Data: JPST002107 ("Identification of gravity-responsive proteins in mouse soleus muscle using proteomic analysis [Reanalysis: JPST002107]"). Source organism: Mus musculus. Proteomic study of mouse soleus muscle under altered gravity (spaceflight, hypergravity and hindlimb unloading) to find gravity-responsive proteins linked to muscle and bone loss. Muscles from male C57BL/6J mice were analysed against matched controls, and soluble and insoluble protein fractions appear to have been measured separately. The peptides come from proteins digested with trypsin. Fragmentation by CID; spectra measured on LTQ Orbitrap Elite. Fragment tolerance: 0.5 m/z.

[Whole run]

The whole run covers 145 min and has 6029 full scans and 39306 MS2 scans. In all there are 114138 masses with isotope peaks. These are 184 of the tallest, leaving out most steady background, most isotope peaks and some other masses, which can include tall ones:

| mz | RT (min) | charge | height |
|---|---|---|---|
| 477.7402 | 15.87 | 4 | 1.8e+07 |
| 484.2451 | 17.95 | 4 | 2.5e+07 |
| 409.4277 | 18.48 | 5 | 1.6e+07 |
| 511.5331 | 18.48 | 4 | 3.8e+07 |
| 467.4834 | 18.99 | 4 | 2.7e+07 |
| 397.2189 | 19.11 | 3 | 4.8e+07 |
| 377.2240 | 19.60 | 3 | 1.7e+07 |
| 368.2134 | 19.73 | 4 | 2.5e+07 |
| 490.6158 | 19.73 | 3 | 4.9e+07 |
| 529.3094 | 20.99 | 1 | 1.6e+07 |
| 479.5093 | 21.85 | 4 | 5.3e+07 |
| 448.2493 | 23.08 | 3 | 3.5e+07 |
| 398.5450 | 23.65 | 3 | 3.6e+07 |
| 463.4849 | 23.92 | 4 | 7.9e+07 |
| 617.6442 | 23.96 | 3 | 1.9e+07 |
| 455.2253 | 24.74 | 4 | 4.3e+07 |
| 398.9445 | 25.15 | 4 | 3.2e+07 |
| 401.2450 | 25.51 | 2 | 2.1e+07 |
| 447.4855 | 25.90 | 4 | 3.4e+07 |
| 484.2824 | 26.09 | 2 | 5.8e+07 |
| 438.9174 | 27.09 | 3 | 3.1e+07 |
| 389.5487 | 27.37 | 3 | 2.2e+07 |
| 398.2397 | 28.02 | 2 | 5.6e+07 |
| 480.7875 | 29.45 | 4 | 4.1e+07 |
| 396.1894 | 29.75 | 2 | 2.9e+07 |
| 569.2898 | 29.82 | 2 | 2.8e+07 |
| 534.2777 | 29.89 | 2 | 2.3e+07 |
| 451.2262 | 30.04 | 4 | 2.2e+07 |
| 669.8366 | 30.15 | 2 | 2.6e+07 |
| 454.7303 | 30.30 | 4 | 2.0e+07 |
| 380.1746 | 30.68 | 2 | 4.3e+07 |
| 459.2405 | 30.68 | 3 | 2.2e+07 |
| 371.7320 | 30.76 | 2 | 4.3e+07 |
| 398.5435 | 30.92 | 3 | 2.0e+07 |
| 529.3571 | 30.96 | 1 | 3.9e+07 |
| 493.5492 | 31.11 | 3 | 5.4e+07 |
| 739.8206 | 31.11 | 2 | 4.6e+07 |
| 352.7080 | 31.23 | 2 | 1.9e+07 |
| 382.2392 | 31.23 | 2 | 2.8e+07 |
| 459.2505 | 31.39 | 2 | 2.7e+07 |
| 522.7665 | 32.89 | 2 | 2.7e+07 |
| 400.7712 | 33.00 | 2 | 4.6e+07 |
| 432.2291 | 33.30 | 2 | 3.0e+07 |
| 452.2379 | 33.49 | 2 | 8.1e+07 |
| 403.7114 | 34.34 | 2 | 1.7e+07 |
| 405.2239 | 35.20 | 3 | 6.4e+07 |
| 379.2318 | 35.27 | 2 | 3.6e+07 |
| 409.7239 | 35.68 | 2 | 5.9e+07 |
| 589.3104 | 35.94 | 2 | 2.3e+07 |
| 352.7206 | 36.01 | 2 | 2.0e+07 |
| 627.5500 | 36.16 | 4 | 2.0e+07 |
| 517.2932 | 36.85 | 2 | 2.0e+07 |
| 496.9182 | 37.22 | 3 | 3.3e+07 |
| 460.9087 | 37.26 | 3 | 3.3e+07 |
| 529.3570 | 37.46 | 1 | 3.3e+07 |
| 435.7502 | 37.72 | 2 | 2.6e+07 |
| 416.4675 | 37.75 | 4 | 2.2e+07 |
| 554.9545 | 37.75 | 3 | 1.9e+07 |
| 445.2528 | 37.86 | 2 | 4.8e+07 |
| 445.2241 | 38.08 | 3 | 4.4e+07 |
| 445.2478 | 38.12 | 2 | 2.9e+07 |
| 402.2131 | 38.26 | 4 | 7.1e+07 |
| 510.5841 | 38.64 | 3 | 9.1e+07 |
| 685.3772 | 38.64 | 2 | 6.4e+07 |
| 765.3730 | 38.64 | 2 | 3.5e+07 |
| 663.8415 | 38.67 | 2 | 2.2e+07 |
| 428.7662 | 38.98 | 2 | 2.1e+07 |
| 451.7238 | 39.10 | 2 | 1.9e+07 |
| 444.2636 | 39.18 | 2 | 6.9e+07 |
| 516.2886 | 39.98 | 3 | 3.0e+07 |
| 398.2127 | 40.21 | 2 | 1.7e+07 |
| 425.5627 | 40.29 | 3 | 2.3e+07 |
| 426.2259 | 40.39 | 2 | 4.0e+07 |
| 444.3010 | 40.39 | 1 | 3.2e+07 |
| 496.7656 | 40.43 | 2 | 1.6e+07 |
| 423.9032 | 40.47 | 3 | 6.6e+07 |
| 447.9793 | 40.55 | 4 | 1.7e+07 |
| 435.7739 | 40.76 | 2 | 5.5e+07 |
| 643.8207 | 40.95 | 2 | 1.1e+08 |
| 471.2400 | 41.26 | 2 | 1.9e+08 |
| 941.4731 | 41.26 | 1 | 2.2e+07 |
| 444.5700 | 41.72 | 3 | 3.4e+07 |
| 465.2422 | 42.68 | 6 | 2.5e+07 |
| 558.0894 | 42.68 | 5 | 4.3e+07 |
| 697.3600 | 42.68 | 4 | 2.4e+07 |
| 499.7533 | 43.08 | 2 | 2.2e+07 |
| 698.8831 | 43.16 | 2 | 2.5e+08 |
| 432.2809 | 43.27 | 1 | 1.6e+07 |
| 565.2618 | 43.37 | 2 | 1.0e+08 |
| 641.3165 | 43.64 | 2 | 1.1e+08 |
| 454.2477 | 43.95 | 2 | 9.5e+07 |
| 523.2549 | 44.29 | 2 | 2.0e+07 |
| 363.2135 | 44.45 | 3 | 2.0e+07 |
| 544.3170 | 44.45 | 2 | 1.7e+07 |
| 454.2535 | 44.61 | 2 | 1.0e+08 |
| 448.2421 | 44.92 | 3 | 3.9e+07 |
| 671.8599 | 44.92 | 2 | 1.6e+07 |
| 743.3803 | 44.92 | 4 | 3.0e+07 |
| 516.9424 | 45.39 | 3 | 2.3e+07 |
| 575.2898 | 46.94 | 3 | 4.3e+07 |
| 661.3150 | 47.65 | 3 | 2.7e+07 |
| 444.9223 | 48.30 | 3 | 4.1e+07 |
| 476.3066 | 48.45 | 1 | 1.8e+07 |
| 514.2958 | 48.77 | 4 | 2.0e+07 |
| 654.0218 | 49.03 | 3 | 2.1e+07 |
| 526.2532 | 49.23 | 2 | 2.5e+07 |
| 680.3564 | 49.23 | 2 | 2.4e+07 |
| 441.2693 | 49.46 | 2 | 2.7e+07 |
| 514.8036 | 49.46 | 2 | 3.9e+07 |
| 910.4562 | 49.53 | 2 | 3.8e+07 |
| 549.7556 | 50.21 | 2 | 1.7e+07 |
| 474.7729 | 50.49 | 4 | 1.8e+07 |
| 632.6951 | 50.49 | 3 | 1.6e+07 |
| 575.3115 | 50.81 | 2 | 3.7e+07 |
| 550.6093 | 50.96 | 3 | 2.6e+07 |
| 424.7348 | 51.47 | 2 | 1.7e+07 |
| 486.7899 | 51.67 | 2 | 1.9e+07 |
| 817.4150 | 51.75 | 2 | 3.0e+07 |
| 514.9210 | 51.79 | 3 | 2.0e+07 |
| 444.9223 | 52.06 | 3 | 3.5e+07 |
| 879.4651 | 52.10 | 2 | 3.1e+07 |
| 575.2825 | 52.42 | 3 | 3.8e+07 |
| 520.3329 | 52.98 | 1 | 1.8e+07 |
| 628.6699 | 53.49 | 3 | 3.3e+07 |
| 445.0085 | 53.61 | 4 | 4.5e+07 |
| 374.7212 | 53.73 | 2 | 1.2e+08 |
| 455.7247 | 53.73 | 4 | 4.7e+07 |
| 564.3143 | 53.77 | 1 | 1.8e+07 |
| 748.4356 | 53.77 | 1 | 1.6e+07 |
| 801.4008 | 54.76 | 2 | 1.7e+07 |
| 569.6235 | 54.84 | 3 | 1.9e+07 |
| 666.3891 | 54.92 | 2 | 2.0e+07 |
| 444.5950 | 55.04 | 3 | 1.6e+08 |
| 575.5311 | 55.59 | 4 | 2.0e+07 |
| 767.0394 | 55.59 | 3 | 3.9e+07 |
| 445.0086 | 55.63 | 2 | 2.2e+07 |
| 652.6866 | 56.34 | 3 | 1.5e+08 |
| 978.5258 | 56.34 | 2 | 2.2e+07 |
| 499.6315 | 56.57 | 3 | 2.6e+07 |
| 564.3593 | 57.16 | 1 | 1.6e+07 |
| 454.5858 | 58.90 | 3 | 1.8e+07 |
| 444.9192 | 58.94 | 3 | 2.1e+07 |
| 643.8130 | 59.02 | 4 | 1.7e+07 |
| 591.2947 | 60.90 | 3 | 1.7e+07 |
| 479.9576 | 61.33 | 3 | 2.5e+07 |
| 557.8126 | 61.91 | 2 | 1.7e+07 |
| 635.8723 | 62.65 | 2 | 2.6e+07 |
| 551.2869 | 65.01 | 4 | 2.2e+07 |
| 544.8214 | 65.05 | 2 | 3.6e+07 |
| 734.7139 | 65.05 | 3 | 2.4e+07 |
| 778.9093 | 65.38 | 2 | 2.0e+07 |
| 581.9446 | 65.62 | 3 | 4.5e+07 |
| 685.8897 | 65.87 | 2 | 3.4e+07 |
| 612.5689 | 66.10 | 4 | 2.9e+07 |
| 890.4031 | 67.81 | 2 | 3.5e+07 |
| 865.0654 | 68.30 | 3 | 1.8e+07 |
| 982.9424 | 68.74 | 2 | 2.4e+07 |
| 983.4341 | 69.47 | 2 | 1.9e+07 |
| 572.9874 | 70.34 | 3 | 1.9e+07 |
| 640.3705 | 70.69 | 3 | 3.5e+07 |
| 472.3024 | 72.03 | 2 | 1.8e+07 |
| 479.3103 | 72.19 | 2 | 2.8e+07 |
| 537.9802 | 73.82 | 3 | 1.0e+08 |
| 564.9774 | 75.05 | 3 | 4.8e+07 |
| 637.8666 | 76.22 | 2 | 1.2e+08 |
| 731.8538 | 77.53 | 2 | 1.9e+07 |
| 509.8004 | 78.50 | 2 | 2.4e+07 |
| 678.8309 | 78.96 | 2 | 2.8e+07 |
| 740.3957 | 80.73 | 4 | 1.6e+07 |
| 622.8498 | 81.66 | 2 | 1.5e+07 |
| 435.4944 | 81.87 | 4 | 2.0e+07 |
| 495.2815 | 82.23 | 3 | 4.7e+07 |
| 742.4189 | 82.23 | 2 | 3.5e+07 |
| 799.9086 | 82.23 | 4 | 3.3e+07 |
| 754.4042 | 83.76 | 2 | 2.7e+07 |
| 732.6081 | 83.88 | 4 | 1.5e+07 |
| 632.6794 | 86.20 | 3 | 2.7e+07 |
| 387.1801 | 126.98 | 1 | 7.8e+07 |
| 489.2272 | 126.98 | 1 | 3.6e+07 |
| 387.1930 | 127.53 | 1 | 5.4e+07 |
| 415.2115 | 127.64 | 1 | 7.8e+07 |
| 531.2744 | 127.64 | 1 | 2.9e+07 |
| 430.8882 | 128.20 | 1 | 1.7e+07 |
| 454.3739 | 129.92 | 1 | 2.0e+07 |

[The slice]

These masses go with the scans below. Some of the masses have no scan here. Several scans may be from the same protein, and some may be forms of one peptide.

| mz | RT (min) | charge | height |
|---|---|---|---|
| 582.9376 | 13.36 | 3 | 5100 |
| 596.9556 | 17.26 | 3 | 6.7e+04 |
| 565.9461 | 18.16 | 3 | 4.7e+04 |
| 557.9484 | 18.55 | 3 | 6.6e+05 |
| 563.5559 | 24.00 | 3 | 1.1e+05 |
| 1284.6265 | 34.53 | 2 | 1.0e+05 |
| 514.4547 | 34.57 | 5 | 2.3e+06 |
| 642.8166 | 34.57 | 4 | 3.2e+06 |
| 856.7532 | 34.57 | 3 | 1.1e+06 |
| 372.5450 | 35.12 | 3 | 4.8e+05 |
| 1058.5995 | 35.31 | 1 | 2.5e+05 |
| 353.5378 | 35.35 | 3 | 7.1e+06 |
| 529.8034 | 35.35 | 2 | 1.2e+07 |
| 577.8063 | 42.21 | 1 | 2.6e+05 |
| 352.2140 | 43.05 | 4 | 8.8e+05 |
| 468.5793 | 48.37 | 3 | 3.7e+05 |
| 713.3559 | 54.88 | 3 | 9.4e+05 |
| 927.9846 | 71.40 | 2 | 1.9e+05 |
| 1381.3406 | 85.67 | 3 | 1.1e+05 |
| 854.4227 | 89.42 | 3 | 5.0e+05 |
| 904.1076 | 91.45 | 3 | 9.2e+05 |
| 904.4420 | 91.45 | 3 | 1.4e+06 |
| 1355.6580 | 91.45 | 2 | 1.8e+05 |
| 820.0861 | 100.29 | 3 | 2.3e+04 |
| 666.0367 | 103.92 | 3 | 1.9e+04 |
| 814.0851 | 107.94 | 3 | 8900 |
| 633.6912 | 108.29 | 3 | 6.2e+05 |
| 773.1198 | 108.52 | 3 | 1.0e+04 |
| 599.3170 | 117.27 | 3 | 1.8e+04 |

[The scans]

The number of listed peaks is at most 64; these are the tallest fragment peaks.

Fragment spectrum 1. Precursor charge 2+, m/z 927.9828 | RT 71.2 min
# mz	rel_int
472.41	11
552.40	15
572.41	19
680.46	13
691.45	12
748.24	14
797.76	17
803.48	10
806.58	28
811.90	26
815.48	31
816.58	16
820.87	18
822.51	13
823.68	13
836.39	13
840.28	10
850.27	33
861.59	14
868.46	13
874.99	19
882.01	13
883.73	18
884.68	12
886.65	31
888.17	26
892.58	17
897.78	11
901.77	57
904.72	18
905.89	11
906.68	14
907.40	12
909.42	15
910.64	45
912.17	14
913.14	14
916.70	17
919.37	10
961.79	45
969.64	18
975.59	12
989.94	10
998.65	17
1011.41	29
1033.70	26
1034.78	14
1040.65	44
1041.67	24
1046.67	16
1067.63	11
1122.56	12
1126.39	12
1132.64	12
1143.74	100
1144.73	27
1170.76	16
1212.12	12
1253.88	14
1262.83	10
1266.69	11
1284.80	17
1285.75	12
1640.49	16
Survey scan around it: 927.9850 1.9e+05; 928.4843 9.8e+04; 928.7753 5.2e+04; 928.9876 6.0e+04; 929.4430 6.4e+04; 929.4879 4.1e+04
First choice: [+57.0215]-VSLDVNHFAPEELTVK
Confidence: 0.85
Source protein: Heat shock protein beta-1 (Hspb1, P14602)
Peak annotations: b(4) (472.41), y(5)-NH3 (572.41), y(14)++ (806.58), y(7) (815.48), y(7) iso1 (816.58), b(7) (822.51), y(15)++ (850.27), y(8) (886.65), precursor-H2O++ (919.37), b(8) (969.64), y(9) (1033.70), y(9) iso1 (1034.78), b(9) (1040.65), b(9) iso1 (1041.67), y(10) (1170.76), b(11) (1266.69), y(11) (1284.80), y(11) iso1 (1285.75)

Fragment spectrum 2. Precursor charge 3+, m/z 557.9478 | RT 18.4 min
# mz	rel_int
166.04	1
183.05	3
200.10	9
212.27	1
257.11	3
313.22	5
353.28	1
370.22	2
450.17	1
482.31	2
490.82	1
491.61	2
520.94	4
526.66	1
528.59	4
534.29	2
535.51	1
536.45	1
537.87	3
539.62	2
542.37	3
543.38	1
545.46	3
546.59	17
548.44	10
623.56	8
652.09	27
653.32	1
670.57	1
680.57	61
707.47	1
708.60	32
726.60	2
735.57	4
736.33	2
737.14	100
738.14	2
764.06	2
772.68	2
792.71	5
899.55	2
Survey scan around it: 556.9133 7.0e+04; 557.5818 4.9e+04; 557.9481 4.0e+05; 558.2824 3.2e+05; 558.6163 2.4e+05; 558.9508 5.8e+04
First choice: AQIGGPEAGK[+57.0215]SEQSGAK
Confidence: 0.20
Other contenders: AQIGGPEAGKSE[+57.0215]QSGAK [0.10]; AQIGGPEAGKSEQSGAK[+57.0215] [0.05]
Source protein: Heat shock protein beta-1 (Hspb1, P14602), if the peptide is right
Peak annotations, assuming the first: b(2)-NH3 (183.05), b(2) (200.10), y(3)-H2O (257.11), b(3) (313.22), b(4) (370.22), y(15)+++ (491.61), y(12)++ (623.56), y(13)++ (652.09), y(14)++ (680.57), y(15)++ (737.14)

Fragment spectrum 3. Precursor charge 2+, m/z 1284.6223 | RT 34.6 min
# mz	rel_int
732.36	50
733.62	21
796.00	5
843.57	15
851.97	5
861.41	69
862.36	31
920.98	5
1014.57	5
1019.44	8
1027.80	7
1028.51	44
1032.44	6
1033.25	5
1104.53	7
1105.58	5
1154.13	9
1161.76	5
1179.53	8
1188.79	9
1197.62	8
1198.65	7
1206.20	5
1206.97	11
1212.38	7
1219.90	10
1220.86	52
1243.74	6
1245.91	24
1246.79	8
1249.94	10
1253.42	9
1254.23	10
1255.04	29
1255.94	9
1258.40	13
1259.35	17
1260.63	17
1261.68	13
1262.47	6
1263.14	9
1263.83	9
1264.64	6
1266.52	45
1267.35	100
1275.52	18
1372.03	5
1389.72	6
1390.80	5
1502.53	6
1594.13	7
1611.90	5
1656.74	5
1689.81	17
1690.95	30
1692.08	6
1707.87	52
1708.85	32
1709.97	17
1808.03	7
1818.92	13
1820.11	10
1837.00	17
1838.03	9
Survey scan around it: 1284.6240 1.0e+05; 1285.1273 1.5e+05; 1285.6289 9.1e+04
First choice: EGVVEITGKHEERQDEHGYISR
Confidence: 0.90
Source protein: Heat shock protein beta-1 (Hspb1, P14602)
Peak annotations: y(6) (732.36), y(7) (861.41), y(7) iso1 (862.36), y(15)++ (920.98), b(10)-H2O (1032.44), y(9) (1104.53), y(9) iso1 (1105.58), b(20)++ (1154.13), b(11) (1179.53), b(21)++ (1197.62), y(10)-NH3 (1243.74), y(10) (1260.63), y(10) iso1 (1261.68), precursor-H2O++ (1275.52), y(11) (1389.72), y(11) iso1 (1390.80), b(15)-H2O (1689.81), b(15) (1707.87), b(15) iso1 (1708.85), b(16)-H2O (1818.92), b(16)-H2O iso1 (1820.11), b(16) (1837.00), b(16) iso1 (1838.03)

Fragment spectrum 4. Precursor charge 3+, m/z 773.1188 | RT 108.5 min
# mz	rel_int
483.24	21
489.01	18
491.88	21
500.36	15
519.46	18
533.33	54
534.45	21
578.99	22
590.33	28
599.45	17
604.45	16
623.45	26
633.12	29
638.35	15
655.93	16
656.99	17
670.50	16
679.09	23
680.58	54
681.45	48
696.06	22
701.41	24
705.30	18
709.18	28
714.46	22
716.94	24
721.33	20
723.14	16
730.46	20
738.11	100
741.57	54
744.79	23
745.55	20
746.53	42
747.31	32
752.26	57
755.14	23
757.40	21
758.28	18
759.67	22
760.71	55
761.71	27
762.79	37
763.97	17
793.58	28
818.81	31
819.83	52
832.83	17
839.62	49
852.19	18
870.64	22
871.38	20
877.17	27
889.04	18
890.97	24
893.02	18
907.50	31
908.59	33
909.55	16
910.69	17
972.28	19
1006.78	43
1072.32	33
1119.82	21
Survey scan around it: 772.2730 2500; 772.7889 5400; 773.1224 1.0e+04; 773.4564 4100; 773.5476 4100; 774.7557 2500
First choice: LITSDKKVQAILVN[+0.9840]IFGGIMR
Confidence: 0.45
Other contenders: LITSDKKVQAILVNIFGGIMR via the M+1 peak [0.25]; LITSDKKVQ[+0.9840]AILVNIFGGIMR [0.05]
Source protein: Succinate--CoA ligase [ADP-forming] subunit beta, mitochondrial (Sucla2, Q9Z2I9), if the peptide is right
Peak annotations, assuming the first: y(5) (533.33), y(5) iso1 (534.45), b(11)++ (599.45), b(12)++ (655.93), y(6) (680.58), y(13)++ (716.94), y(7) (793.58), b(15)++ (819.83), y(8) (908.59), y(8) iso1 (909.55), b(19)++ (1006.78), b(20)++ (1072.32)

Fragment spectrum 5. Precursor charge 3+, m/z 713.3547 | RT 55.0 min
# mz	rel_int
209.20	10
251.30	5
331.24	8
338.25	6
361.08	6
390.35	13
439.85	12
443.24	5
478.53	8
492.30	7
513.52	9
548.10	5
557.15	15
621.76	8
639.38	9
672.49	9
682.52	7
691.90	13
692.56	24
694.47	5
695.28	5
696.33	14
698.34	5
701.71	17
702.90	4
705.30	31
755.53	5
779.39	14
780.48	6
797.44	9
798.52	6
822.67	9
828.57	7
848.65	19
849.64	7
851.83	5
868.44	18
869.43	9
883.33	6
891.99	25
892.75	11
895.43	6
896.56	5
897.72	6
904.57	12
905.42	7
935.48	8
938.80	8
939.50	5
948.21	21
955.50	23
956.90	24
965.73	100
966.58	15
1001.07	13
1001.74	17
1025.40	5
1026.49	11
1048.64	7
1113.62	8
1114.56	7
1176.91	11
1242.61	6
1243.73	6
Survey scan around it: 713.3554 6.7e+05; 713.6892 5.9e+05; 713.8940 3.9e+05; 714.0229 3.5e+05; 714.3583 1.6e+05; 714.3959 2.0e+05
First choice: HAFSPVASVESASGETLHSPK
Confidence: 0.99
Source protein: Alpha-2-HS-glycoprotein (Ahsg, P29699)
Peak annotations: b(2) (209.20), y(3) (331.24), b(3)-H2O (338.25), b(4) (443.24), y(9)++ (478.53), b(10)++ (513.52), b(11)++ or y(11)++ (557.15), y(12)++ (621.76), b(6) (639.38), y(6) (682.52), b(16)++ or b(8)-H2O (779.39), b(8) (797.44), b(8) iso1 (798.52), y(17)++ (848.65), y(8) (868.44), y(8) iso1 (869.43), y(18)++ (891.99), b(18)-H2O++ (895.43), b(18)++ (904.57), b(19)++ (948.21), y(9) (955.50), y(19)++ (965.73), y(20)++ (1001.07), b(10) (1025.40), y(10) (1026.49), y(11) (1113.62), y(11) iso1 (1114.56), y(12) (1242.61), y(12) iso1 (1243.73)

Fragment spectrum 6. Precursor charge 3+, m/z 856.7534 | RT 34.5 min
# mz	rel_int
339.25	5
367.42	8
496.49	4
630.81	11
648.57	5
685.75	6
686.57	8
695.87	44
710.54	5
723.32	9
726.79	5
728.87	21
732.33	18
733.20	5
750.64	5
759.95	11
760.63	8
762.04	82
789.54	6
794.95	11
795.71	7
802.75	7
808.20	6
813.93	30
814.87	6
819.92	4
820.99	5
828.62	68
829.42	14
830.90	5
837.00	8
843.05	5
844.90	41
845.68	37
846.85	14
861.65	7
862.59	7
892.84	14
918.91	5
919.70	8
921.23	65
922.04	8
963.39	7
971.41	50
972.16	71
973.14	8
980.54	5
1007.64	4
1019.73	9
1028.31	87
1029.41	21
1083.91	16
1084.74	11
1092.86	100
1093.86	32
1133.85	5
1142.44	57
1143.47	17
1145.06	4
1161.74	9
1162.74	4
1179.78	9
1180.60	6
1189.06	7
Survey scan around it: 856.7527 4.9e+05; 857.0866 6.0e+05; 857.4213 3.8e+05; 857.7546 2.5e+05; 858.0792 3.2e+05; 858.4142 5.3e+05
The same neutral mass as scan 3, in a different charge state and at about the same time. Shared peaks include that scan's b(11), y(6) and y(15)++.
First choice: EGVVEITGKHEERQDEHGYISR
Confidence: 0.99
Source protein: Heat shock protein beta-1 (Hspb1, P14602)
Peak annotations: y(10)++ (630.81), y(11)-H2O++ (686.57), y(18)+++ (728.87), y(6) (732.33), y(6) iso1 (733.20), y(12)++ (759.95), y(19)+++ (762.04), y(20)+++ (794.95), y(21)+++ (813.93), y(13)++ (828.62), y(14)++ (892.84), b(16)++ (918.91), y(15)++ (921.23), y(16)++ (971.41), y(17)++ (1028.31), y(18)++ (1092.86), y(19)++ (1142.44), b(11) (1179.78), b(11) iso1 (1180.60)

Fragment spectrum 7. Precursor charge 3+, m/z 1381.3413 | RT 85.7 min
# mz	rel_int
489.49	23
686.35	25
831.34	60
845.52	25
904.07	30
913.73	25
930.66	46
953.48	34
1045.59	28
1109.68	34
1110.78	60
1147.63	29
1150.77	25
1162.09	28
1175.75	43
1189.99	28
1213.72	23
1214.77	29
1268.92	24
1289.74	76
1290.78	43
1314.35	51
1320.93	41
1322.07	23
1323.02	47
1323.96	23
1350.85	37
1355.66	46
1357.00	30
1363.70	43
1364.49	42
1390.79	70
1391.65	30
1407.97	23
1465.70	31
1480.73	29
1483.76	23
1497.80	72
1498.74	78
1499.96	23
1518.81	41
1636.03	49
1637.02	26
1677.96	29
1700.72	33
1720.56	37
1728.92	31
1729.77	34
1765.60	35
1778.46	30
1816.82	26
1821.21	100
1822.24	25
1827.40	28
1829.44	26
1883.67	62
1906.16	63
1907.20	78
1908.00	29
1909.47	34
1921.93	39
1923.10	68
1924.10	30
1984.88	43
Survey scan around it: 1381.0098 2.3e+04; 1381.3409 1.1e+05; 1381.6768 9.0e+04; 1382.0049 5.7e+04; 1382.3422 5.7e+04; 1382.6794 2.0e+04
First choice: AADEVAEGKLNDHFPLVVWQTGSGTQTNMNVNEVISNR via the M+1 peak
Confidence: 0.40
Other contenders: AADEVAEGKLNDHFPLVVWQTGSGTQTNMN[+0.9840]VNEVISNR [0.30]; AADEVAEGKLNDHFPLVVWQ[+0.9840]TGSGTQTNMNVNEVISNR [0.05]; AADEVAEGKLNDHFPLVVWQTGSGTQTN[+0.9840]MNVNEVISNR [0.05]
Source protein: Fumarate hydratase, mitochondrial (Fh, P97807)
Peak annotations, assuming the first: y(4) (489.49), b(7) (686.35), y(7) (831.34), b(17)++ (904.07), y(8)-NH3 (913.73), y(8) (930.66), b(18)++ (953.48), b(20)++ (1110.78), y(10) (1175.75), b(22)++ (1189.99), b(12) (1213.72), y(11) (1289.74), y(11) iso1 (1290.78), y(24)++ (1323.02), b(13) (1350.85), y(12) (1390.79), y(12) iso1 (1391.65), b(14)-NH3 (1480.73), b(28)++ (1483.76), b(14) (1497.80), b(14) iso1 (1498.74), y(13) (1518.81), y(29)++ (1636.03), y(17) (1821.21), y(17) iso1 (1822.24), b(35)++ (1883.67), b(18) (1906.16), b(18) iso1 (1907.20), y(18) (1921.93)

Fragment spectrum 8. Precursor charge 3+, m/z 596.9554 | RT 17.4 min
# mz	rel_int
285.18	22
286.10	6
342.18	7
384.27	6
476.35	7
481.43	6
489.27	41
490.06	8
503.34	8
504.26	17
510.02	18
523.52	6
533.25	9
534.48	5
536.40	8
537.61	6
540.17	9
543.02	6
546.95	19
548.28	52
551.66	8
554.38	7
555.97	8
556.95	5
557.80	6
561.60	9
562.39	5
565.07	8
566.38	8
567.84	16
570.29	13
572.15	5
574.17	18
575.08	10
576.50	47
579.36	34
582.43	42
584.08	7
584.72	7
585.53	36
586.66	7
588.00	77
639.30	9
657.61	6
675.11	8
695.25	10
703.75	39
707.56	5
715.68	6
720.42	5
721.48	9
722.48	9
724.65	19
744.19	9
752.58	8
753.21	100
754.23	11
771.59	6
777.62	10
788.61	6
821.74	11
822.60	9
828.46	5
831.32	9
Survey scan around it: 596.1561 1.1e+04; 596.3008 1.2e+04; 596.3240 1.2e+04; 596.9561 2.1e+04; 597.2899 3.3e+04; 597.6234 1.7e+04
First choice: FHVEEEGK[+57.0215]GKDASGNK
Confidence: 0.20
Other contenders: FHVEEEGKGK[+57.0215]DASGNK [0.20]; FHVEEEGKGKD[+57.0215]ASGNK [0.05]; [+57.0215]-FHVEEEGKGKDASGNK [0.05]
Source protein: Phosphoglycerate kinase 1 (Pgk1, P09411), if the peptide is right
Peak annotations, assuming the first: b(2) (285.18), b(3) (384.27), y(5) (476.35), y(9)++ (481.43), y(10)++ (510.02), y(15)+++ or b(15)+++ (548.28), y(11)++ or y(6)-NH3 (574.17), y(12)++ (639.30), y(13)++ (703.75), y(14)++ (753.21), y(15)++ or b(15)++ (821.74), b(7) (828.46)

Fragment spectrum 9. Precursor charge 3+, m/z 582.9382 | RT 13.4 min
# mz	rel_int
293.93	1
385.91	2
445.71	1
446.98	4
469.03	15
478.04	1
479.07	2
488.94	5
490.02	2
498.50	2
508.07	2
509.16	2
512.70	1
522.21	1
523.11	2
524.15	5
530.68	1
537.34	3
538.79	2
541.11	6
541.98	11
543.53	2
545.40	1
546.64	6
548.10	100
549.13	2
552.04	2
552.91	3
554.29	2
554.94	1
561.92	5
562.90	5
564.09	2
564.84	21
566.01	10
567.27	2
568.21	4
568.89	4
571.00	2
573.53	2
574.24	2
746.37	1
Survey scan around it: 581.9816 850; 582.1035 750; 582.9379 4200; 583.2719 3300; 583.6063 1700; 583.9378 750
First choice: unassigned

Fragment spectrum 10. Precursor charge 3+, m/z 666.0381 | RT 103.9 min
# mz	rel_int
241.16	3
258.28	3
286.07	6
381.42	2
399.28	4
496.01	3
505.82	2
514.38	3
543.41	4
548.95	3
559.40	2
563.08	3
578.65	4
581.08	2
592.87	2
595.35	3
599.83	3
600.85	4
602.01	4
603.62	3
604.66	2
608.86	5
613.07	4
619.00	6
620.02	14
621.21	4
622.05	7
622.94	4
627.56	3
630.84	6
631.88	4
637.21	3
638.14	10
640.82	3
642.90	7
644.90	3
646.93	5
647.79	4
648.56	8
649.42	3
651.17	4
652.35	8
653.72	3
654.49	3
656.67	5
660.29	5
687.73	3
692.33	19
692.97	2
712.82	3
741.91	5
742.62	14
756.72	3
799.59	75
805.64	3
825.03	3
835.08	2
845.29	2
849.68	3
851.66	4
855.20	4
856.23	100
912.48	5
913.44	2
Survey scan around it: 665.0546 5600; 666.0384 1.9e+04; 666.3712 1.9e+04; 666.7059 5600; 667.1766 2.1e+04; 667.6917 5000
First choice: DGLLDVVEALQSPLVDK[+57.0215]K
Confidence: 0.20
Other contenders: DGLLDVVEALQSPLVD[+57.0215]KK [0.10]
Source protein: Acyl-coenzyme A thioesterase 2, mitochondrial (Acot2, Q9QYR9), if the peptide is right
Peak annotations, assuming the first: b(3) (286.07), b(4) (399.28), b(5) (514.38), y(12)++ (692.33), y(14)++ (799.59), y(15)++ (856.23)

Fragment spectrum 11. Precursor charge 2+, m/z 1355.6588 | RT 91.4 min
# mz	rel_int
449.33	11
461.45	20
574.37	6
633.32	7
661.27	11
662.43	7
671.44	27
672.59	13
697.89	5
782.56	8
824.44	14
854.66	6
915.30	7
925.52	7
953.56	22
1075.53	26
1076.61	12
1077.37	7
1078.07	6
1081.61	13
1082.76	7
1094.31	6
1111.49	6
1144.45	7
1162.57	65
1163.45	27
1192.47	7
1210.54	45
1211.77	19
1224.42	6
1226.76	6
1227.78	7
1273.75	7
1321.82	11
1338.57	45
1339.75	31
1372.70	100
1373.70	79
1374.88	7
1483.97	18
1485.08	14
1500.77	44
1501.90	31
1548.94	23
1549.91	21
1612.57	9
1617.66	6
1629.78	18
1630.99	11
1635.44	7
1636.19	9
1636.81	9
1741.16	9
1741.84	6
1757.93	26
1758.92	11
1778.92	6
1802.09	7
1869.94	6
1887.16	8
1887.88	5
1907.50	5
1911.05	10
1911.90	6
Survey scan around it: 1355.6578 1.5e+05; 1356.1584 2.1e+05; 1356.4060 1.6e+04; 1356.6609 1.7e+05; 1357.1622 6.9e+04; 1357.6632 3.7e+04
First choice: YVWLVYEQEQPLSC[+57.0215]DEPILSNK
Confidence: 0.99
Source protein: Phosphatidylethanolamine-binding protein 1 (Pebp1, P70296)
Peak annotations: b(3) (449.33), y(4) (461.45), y(5) (574.37), a(5) (633.32), b(5) (661.27), y(6) (671.44), y(6) iso1 (672.59), y(7)-H2O (782.56), b(6) (824.44), a(7) (925.52), b(7) (953.56), y(9) (1075.53), y(9) iso1 (1076.61), b(8) (1081.61), b(8) iso1 (1082.76), y(10) (1162.57), y(10) iso1 (1163.45), b(9)-H2O (1192.47), b(9) (1210.54), b(10) (1338.57), b(10) iso1 (1339.75), y(12) (1372.70), y(12) iso1 (1373.70), y(13) (1500.77), y(13) iso1 (1501.90), b(12) (1548.94), b(12) iso1 (1549.91), y(14) (1629.78), y(15) (1757.93), y(15) iso1 (1758.92), b(14)-NH3 (1778.92), y(16)-NH3 (1869.94), b(15) (1911.05), b(15) iso1 (1911.90)

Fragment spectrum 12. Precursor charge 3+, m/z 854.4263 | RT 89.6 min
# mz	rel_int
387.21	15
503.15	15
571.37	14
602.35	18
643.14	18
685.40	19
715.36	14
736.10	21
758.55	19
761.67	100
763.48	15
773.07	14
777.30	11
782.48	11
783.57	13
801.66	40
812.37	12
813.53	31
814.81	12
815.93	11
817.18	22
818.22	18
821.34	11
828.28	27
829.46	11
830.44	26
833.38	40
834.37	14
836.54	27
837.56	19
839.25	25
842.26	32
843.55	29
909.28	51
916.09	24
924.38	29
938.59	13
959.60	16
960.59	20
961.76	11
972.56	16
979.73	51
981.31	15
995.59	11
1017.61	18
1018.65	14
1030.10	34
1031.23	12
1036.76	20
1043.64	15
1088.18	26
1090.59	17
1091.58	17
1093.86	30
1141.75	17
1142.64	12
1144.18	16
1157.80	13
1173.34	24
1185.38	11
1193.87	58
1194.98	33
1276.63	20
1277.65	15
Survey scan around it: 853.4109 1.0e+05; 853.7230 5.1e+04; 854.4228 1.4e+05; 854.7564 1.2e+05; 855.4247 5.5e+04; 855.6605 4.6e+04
First choice: KKLETDISQIQ[+0.9840]GEMEDIVQEAR
Confidence: 0.35
Other contenders: KKLETDISQ[+0.9840]IQGEMEDIVQEAR [0.25]; KKLETDISQIQGEMEDIVQEAR via the M+1 peak [0.10]
Source protein: Myosin-2 (Myh2, G3UW82) (or a close relative), if the peptide is right
Peak annotations, assuming the first: y(4) (503.15), y(5) (602.35), y(6) or b(6) (715.36), b(14)++ (801.66), y(7) (830.44), y(16)++ or b(16)++ (924.38), y(8) (959.60), b(18)++ (1030.10), b(9) (1043.64), y(9) (1090.59), b(19)++ (1093.86), b(21)++ (1193.87), y(11) (1276.63), y(11) iso1 (1277.65)

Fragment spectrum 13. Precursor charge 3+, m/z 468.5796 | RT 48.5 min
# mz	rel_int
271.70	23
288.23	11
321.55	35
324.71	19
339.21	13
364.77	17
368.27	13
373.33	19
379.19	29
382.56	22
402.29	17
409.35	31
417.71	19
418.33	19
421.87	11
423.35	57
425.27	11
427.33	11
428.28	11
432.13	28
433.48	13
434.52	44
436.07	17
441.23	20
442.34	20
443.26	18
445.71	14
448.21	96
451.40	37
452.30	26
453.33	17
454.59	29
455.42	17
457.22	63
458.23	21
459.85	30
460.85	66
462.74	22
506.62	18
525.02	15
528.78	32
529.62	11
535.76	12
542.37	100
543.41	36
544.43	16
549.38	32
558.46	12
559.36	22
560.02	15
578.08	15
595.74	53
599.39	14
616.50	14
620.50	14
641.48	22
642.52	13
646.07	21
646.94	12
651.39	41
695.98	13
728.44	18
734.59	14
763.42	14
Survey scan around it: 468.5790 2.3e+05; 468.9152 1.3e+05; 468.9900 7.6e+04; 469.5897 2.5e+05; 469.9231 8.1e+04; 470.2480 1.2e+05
First choice: LTK[+57.0215]EFSVYMTK
Confidence: 0.40
Other contenders: LTKE[+57.0215]FSVYMTK [0.15]
Source protein: Aspartate aminotransferase, mitochondrial (Got2, P05202), if the peptide is right
Peak annotations, assuming the first: y(5)++ (321.55), y(6)++ (364.77), y(3) (379.19), b(6)++ (382.56), y(4) (542.37), y(4) iso1 (543.41), y(9)++ (595.74), y(5) (641.48), y(10)++ (646.07), y(6) (728.44), b(6) (763.42)

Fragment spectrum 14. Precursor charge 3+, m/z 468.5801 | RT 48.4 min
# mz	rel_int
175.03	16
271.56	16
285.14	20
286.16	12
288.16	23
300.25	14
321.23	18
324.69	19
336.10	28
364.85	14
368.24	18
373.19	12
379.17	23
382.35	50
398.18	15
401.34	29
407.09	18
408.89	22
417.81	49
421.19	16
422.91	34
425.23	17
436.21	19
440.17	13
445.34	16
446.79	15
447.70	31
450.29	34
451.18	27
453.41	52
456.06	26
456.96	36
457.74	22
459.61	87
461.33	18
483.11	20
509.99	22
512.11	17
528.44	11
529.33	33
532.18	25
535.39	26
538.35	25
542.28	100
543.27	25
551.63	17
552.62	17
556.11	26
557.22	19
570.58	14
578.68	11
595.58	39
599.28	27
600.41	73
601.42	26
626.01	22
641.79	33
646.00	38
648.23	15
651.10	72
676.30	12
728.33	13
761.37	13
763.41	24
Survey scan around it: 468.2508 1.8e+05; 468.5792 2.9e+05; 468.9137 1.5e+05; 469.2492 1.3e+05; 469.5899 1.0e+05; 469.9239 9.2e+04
First choice: LTK[+57.0215]EFSVYMTK
Confidence: 0.55
Other contenders: LTKE[+57.0215]FSVYMTK [0.20]
Source protein: Aspartate aminotransferase, mitochondrial (Got2, P05202), if the peptide is right
Peak annotations, assuming the first: y(5)++ (321.23), y(6)++ (364.85), y(3) (379.17), b(6)++ (382.35), b(7)-H2O++ (422.91), b(4) (529.33), y(4) (542.28), y(4) iso1 (543.27), y(9)++ (595.58), y(10)++ (646.00), b(5) (676.30), y(6) (728.33), b(6) (763.41)

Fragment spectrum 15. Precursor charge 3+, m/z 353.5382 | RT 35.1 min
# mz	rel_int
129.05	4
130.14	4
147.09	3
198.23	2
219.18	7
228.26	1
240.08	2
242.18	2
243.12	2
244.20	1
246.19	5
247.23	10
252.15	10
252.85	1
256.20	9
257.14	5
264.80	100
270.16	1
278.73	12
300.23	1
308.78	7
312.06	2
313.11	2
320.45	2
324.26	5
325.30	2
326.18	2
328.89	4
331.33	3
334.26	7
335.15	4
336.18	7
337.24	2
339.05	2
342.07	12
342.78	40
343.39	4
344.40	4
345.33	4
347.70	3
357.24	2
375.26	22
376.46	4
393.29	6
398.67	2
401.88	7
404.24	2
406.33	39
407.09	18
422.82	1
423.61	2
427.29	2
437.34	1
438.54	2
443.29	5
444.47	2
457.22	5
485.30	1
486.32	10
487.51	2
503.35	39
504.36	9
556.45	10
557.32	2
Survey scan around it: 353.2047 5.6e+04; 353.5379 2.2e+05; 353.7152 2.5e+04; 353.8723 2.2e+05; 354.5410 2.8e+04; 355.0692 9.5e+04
First choice: KQWLQEVK
Confidence: 0.99
Source protein: Aspartate aminotransferase, mitochondrial (Got2, P05202)
Peak annotations: y(1) (147.09), y(2) (246.19), y(4)++ (252.15), b(4)++ (278.73), y(5)++ (308.78), b(5)++ (342.78), y(3) (375.26), y(3) iso1 (376.46), y(6)++ (401.88), b(3) (443.29), b(3) iso1 (444.47), y(4)-NH3 (486.32), y(4)-NH3 iso1 (487.51), y(4) (503.35), y(4) iso1 (504.36), b(4) (556.45), b(4) iso1 (557.32)

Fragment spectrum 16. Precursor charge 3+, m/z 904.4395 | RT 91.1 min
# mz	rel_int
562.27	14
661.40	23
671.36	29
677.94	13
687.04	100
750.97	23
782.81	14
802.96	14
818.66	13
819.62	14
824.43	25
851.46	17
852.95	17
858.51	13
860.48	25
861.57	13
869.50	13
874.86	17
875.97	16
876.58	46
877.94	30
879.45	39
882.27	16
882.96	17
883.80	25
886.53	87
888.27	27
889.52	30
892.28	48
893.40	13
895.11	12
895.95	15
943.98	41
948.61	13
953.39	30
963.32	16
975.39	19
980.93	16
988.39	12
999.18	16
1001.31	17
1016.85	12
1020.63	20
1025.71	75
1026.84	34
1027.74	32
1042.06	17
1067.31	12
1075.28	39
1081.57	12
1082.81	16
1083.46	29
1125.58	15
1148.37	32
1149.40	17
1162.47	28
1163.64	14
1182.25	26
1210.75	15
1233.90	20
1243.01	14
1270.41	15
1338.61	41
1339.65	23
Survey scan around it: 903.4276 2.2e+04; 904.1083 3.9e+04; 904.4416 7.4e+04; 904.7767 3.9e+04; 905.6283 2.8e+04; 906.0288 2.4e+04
First choice: YVWLVYEQEQPLSC[+57.0215]DEPILSNK via the M+1 peak
Confidence: 0.90
Source protein: Phosphatidylethanolamine-binding protein 1 (Pebp1, P70296)
Peak annotations: b(4) (562.27), b(5) (661.40), y(6) (671.36), y(12)++ (687.04), y(13)++ (750.97), b(6) (824.43), y(15)++ (879.45), b(14)-H2O++ (889.52), y(16)++ (943.98), b(7) (953.39), b(16)++ (1020.63), y(17)++ (1025.71), y(18)++ or y(9) (1075.28), b(8) (1081.57), b(18)++ (1125.58), y(10) (1162.47), y(10) iso1 (1163.64), b(19)++ (1182.25), b(10) (1338.61), b(10) iso1 (1339.65)

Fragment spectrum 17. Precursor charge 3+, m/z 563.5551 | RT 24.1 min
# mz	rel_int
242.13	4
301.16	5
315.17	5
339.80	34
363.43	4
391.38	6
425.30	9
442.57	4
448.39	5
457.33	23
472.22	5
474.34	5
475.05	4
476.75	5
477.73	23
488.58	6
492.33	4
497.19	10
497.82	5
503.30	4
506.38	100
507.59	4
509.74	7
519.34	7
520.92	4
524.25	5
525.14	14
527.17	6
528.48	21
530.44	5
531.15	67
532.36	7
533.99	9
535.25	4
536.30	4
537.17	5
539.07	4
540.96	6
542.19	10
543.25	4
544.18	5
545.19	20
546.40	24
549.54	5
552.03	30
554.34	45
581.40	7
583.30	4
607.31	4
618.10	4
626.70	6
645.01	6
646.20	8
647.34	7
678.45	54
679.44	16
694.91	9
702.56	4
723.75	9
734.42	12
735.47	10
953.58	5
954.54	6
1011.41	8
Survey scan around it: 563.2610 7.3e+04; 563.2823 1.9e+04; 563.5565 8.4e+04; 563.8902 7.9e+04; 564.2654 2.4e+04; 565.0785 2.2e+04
First choice: no reliable match

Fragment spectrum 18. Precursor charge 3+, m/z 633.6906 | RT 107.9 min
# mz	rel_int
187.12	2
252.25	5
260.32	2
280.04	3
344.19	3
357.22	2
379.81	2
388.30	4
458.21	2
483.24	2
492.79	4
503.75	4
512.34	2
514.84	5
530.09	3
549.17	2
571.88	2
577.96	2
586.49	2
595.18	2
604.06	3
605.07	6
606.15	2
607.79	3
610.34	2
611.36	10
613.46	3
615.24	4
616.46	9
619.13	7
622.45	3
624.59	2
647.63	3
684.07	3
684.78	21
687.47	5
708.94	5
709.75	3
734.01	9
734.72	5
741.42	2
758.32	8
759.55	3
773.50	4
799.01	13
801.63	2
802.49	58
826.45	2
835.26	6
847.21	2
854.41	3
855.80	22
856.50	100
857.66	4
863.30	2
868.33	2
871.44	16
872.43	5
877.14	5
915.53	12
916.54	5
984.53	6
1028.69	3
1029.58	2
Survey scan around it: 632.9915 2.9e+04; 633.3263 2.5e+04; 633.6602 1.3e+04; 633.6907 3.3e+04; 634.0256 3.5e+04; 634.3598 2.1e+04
First choice: TGTLELGDKLLAID[+57.0215]NIR
Confidence: 0.35
Source protein: Isoform 2 of Glutamate receptor-interacting protein 1 (Grip1, Q925T6-2) (or a close relative), if the peptide is right
Peak annotations: y(5)++ (344.19), y(8)++ (492.79), b(10)++ (514.84), b(6) (615.24), y(5) (687.47), y(6) (758.32), y(7) (871.44), y(7) iso1 (872.43), b(9) (915.53), b(9) iso1 (916.54), y(8) (984.53)

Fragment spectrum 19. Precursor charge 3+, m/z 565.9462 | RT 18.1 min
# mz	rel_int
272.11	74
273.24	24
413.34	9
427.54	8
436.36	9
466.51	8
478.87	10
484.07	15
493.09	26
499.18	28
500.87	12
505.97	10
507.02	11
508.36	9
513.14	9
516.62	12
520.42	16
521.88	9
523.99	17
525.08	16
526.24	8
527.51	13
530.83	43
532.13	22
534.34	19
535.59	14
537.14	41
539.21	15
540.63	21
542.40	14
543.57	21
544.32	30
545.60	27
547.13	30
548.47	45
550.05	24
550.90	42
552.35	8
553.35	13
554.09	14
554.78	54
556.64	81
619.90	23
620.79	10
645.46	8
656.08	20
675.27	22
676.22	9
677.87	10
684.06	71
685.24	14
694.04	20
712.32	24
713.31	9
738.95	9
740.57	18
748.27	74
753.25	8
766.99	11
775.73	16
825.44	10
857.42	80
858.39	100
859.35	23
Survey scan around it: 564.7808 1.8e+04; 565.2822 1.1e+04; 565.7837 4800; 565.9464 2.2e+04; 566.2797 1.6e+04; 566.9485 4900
First choice: SNKQRQEIC[+57.0215]QNYK
Confidence: 0.99
Source protein: Annexin A6 (Anxa6, P14824)
Peak annotations: y(6)++ (413.34), b(7)++ (436.36), y(12)+++ (537.14), y(4) (552.35), y(9)++ (619.90), y(10)++ (684.06), b(11)++ (694.04), y(5) (712.32), y(5) iso1 (713.31), y(11)++ (748.27), y(6) (825.44)

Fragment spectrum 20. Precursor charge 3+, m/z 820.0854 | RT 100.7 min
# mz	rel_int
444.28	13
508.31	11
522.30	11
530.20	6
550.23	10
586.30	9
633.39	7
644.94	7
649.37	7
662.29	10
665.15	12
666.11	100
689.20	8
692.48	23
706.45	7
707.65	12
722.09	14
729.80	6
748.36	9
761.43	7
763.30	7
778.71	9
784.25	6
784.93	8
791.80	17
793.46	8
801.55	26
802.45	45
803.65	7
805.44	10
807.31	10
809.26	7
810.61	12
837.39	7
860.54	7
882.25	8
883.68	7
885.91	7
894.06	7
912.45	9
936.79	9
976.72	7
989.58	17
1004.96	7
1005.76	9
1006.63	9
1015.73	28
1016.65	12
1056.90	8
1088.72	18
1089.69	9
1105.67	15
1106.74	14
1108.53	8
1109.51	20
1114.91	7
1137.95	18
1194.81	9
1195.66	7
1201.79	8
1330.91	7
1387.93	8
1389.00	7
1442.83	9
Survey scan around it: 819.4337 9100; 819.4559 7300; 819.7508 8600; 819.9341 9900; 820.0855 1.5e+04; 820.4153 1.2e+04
First choice: no peptide assigned

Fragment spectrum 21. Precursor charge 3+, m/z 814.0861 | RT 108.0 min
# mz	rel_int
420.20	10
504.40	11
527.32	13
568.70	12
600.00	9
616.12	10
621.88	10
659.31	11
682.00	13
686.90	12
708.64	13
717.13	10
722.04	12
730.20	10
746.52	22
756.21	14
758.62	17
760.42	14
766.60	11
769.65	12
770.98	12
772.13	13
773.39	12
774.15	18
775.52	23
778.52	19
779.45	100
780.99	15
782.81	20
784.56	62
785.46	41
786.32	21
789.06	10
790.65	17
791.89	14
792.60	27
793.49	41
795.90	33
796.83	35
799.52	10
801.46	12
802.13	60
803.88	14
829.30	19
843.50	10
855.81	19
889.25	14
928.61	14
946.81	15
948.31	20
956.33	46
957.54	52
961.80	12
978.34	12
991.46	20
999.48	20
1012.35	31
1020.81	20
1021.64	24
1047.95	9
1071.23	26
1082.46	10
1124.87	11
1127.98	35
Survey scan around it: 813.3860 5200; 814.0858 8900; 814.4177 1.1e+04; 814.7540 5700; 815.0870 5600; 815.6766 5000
First choice: ALNVEPD[+57.0215]GTGLTC[+57.0215]SLAPNILSQL
Confidence: 0.20
Other contenders: [+57.0215]-ALNVEPDGTGLTC[+57.0215]SLAPNILSQL [0.10]
Source protein: Peroxiredoxin-5, mitochondrial (Prdx5, P99029), if the peptide is right
Peak annotations, assuming the first: b(5) (527.32), y(7)-H2O (766.60), b(7)-H2O (778.52), y(7) (784.56), y(7) iso1 (785.46), b(15)++ (793.49), b(16)++ (829.30), y(8) (855.81), b(19)++ (991.46), b(20)++ (1047.95), b(11) (1124.87)

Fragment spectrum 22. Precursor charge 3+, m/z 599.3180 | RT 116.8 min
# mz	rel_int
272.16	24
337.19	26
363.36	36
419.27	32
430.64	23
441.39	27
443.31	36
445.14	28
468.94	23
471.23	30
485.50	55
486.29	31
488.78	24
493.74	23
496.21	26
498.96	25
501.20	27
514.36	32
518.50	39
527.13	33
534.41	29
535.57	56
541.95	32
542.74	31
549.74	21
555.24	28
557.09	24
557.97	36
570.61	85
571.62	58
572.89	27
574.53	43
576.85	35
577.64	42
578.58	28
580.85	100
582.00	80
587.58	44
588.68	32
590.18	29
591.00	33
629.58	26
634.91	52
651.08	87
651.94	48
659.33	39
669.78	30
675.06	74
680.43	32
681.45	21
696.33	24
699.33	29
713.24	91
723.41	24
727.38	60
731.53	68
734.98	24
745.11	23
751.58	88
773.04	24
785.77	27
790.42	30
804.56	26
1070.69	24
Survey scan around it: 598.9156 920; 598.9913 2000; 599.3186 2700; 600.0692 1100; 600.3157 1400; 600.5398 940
First choice: DGVQVINTSRPTQGPAR
Confidence: 0.55
Source protein: ADP-ribosyltransferase 1 (Art1, Q9D7F1), if the peptide is right
Peak annotations: b(3) (272.16), y(9)++ (485.50), y(10)++ or b(10)++ (535.57), y(6) (629.58), b(12)++ (634.91), b(13)++ or y(13)++ (699.33), b(14)++ (727.38), y(10) or b(10) (1070.69)

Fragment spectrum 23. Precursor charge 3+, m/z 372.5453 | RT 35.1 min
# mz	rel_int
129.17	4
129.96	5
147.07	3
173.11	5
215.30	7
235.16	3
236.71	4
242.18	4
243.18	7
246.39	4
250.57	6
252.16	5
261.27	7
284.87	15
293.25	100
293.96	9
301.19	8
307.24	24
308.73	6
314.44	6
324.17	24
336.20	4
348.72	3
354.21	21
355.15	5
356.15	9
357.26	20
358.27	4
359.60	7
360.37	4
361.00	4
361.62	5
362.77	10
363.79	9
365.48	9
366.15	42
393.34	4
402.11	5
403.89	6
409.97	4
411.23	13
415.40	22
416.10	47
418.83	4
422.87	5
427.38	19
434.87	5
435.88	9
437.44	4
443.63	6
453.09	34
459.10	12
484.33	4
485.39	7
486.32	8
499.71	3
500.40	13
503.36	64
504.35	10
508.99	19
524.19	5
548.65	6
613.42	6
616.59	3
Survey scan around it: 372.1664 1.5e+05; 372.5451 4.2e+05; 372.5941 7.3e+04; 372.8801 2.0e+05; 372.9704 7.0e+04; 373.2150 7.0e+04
First choice: K[+57.0215]QWLQEVK
Confidence: 0.30
Other contenders: [+57.0215]-KQWLQEVK [0.15]
Source protein: Aspartate aminotransferase, mitochondrial (Got2, P05202), if the peptide is right
Peak annotations, assuming the first: y(1) (147.07), b(4)++ (307.24), y(3)-H2O (357.26), b(6)++ (435.88), b(3) (500.40), y(4) (503.36), y(4) iso1 (504.35), b(4) (613.42)

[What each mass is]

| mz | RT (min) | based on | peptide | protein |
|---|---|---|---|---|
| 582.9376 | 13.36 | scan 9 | unlabelled | - |
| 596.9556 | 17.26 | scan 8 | FHVEEEGK[+57.0215]GKDASGNK (only a guess) | Pgk1, if the peptide is right |
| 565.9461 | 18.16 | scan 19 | SNKQRQEIC[+57.0215]QNYK | Anxa6 |
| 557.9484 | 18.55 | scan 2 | AQIGGPEAGK[+57.0215]SEQSGAK (only a guess) | Hspb1, if the peptide is right |
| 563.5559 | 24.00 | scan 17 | unlabelled | - |
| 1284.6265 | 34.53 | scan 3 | EGVVEITGKHEERQDEHGYISR | Hspb1 |
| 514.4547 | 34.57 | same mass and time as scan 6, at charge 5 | EGVVEITGKHEERQDEHGYISR | Hspb1 |
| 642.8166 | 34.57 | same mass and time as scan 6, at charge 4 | EGVVEITGKHEERQDEHGYISR | Hspb1 |
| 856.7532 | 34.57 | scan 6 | EGVVEITGKHEERQDEHGYISR | Hspb1 |
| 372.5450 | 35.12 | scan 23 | K[+57.0215]QWLQEVK (only a guess) | Got2, if the peptide is right |
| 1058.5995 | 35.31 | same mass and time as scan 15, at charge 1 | KQWLQEVK | Got2 |
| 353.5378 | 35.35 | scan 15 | KQWLQEVK | Got2 |
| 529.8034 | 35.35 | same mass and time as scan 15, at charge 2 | KQWLQEVK | Got2 |
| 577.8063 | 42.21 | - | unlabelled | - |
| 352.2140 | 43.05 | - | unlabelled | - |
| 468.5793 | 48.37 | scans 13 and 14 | LTK[+57.0215]EFSVYMTK (uncertain) | Got2, if the peptide is right |
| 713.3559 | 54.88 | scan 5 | HAFSPVASVESASGETLHSPK | Ahsg |
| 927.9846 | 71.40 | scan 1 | [+57.0215]-VSLDVNHFAPEELTVK | Hspb1 |
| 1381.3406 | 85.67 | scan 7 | AADEVAEGKLNDHFPLVVWQTGSGTQTNMNVNEVISNR via the M+1 peak (modification uncertain) | Fh |
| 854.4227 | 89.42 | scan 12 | KKLETDISQIQ[+0.9840]GEMEDIVQEAR (only a guess) | Myh2 (or a close relative), if the peptide is right |
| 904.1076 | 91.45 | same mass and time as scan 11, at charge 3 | YVWLVYEQEQPLSC[+57.0215]DEPILSNK | Pebp1 |
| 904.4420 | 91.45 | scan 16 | YVWLVYEQEQPLSC[+57.0215]DEPILSNK via the M+1 peak | Pebp1 |
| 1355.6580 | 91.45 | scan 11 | YVWLVYEQEQPLSC[+57.0215]DEPILSNK | Pebp1 |
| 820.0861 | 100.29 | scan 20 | unlabelled | - |
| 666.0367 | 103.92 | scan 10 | DGLLDVVEALQSPLVDK[+57.0215]K (only a guess) | Acot2, if the peptide is right |
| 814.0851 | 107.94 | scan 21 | ALNVEPD[+57.0215]GTGLTC[+57.0215]SLAPNILSQL (only a guess) | Prdx5, if the peptide is right |
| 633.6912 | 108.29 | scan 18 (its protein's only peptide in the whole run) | TGTLELGDKLLAID[+57.0215]NIR (only a guess) | Grip1 (or a close relative), if the peptide is right (rests on one peptide) |
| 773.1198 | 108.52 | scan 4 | LITSDKKVQAILVN[+0.9840]IFGGIMR (only a guess) | Sucla2, if the peptide is right |
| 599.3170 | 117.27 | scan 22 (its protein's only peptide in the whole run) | DGVQVINTSRPTQGPAR (uncertain) | Art1, if the peptide is right (rests on one peptide) |

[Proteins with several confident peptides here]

- Scans 1, 3 and 6: 2 peptides of Heat shock protein beta-1 (Hspb1, P14602). These scans cover residues 101-116 and 119-140 of its 209 residues. Scan 2 may belong here too.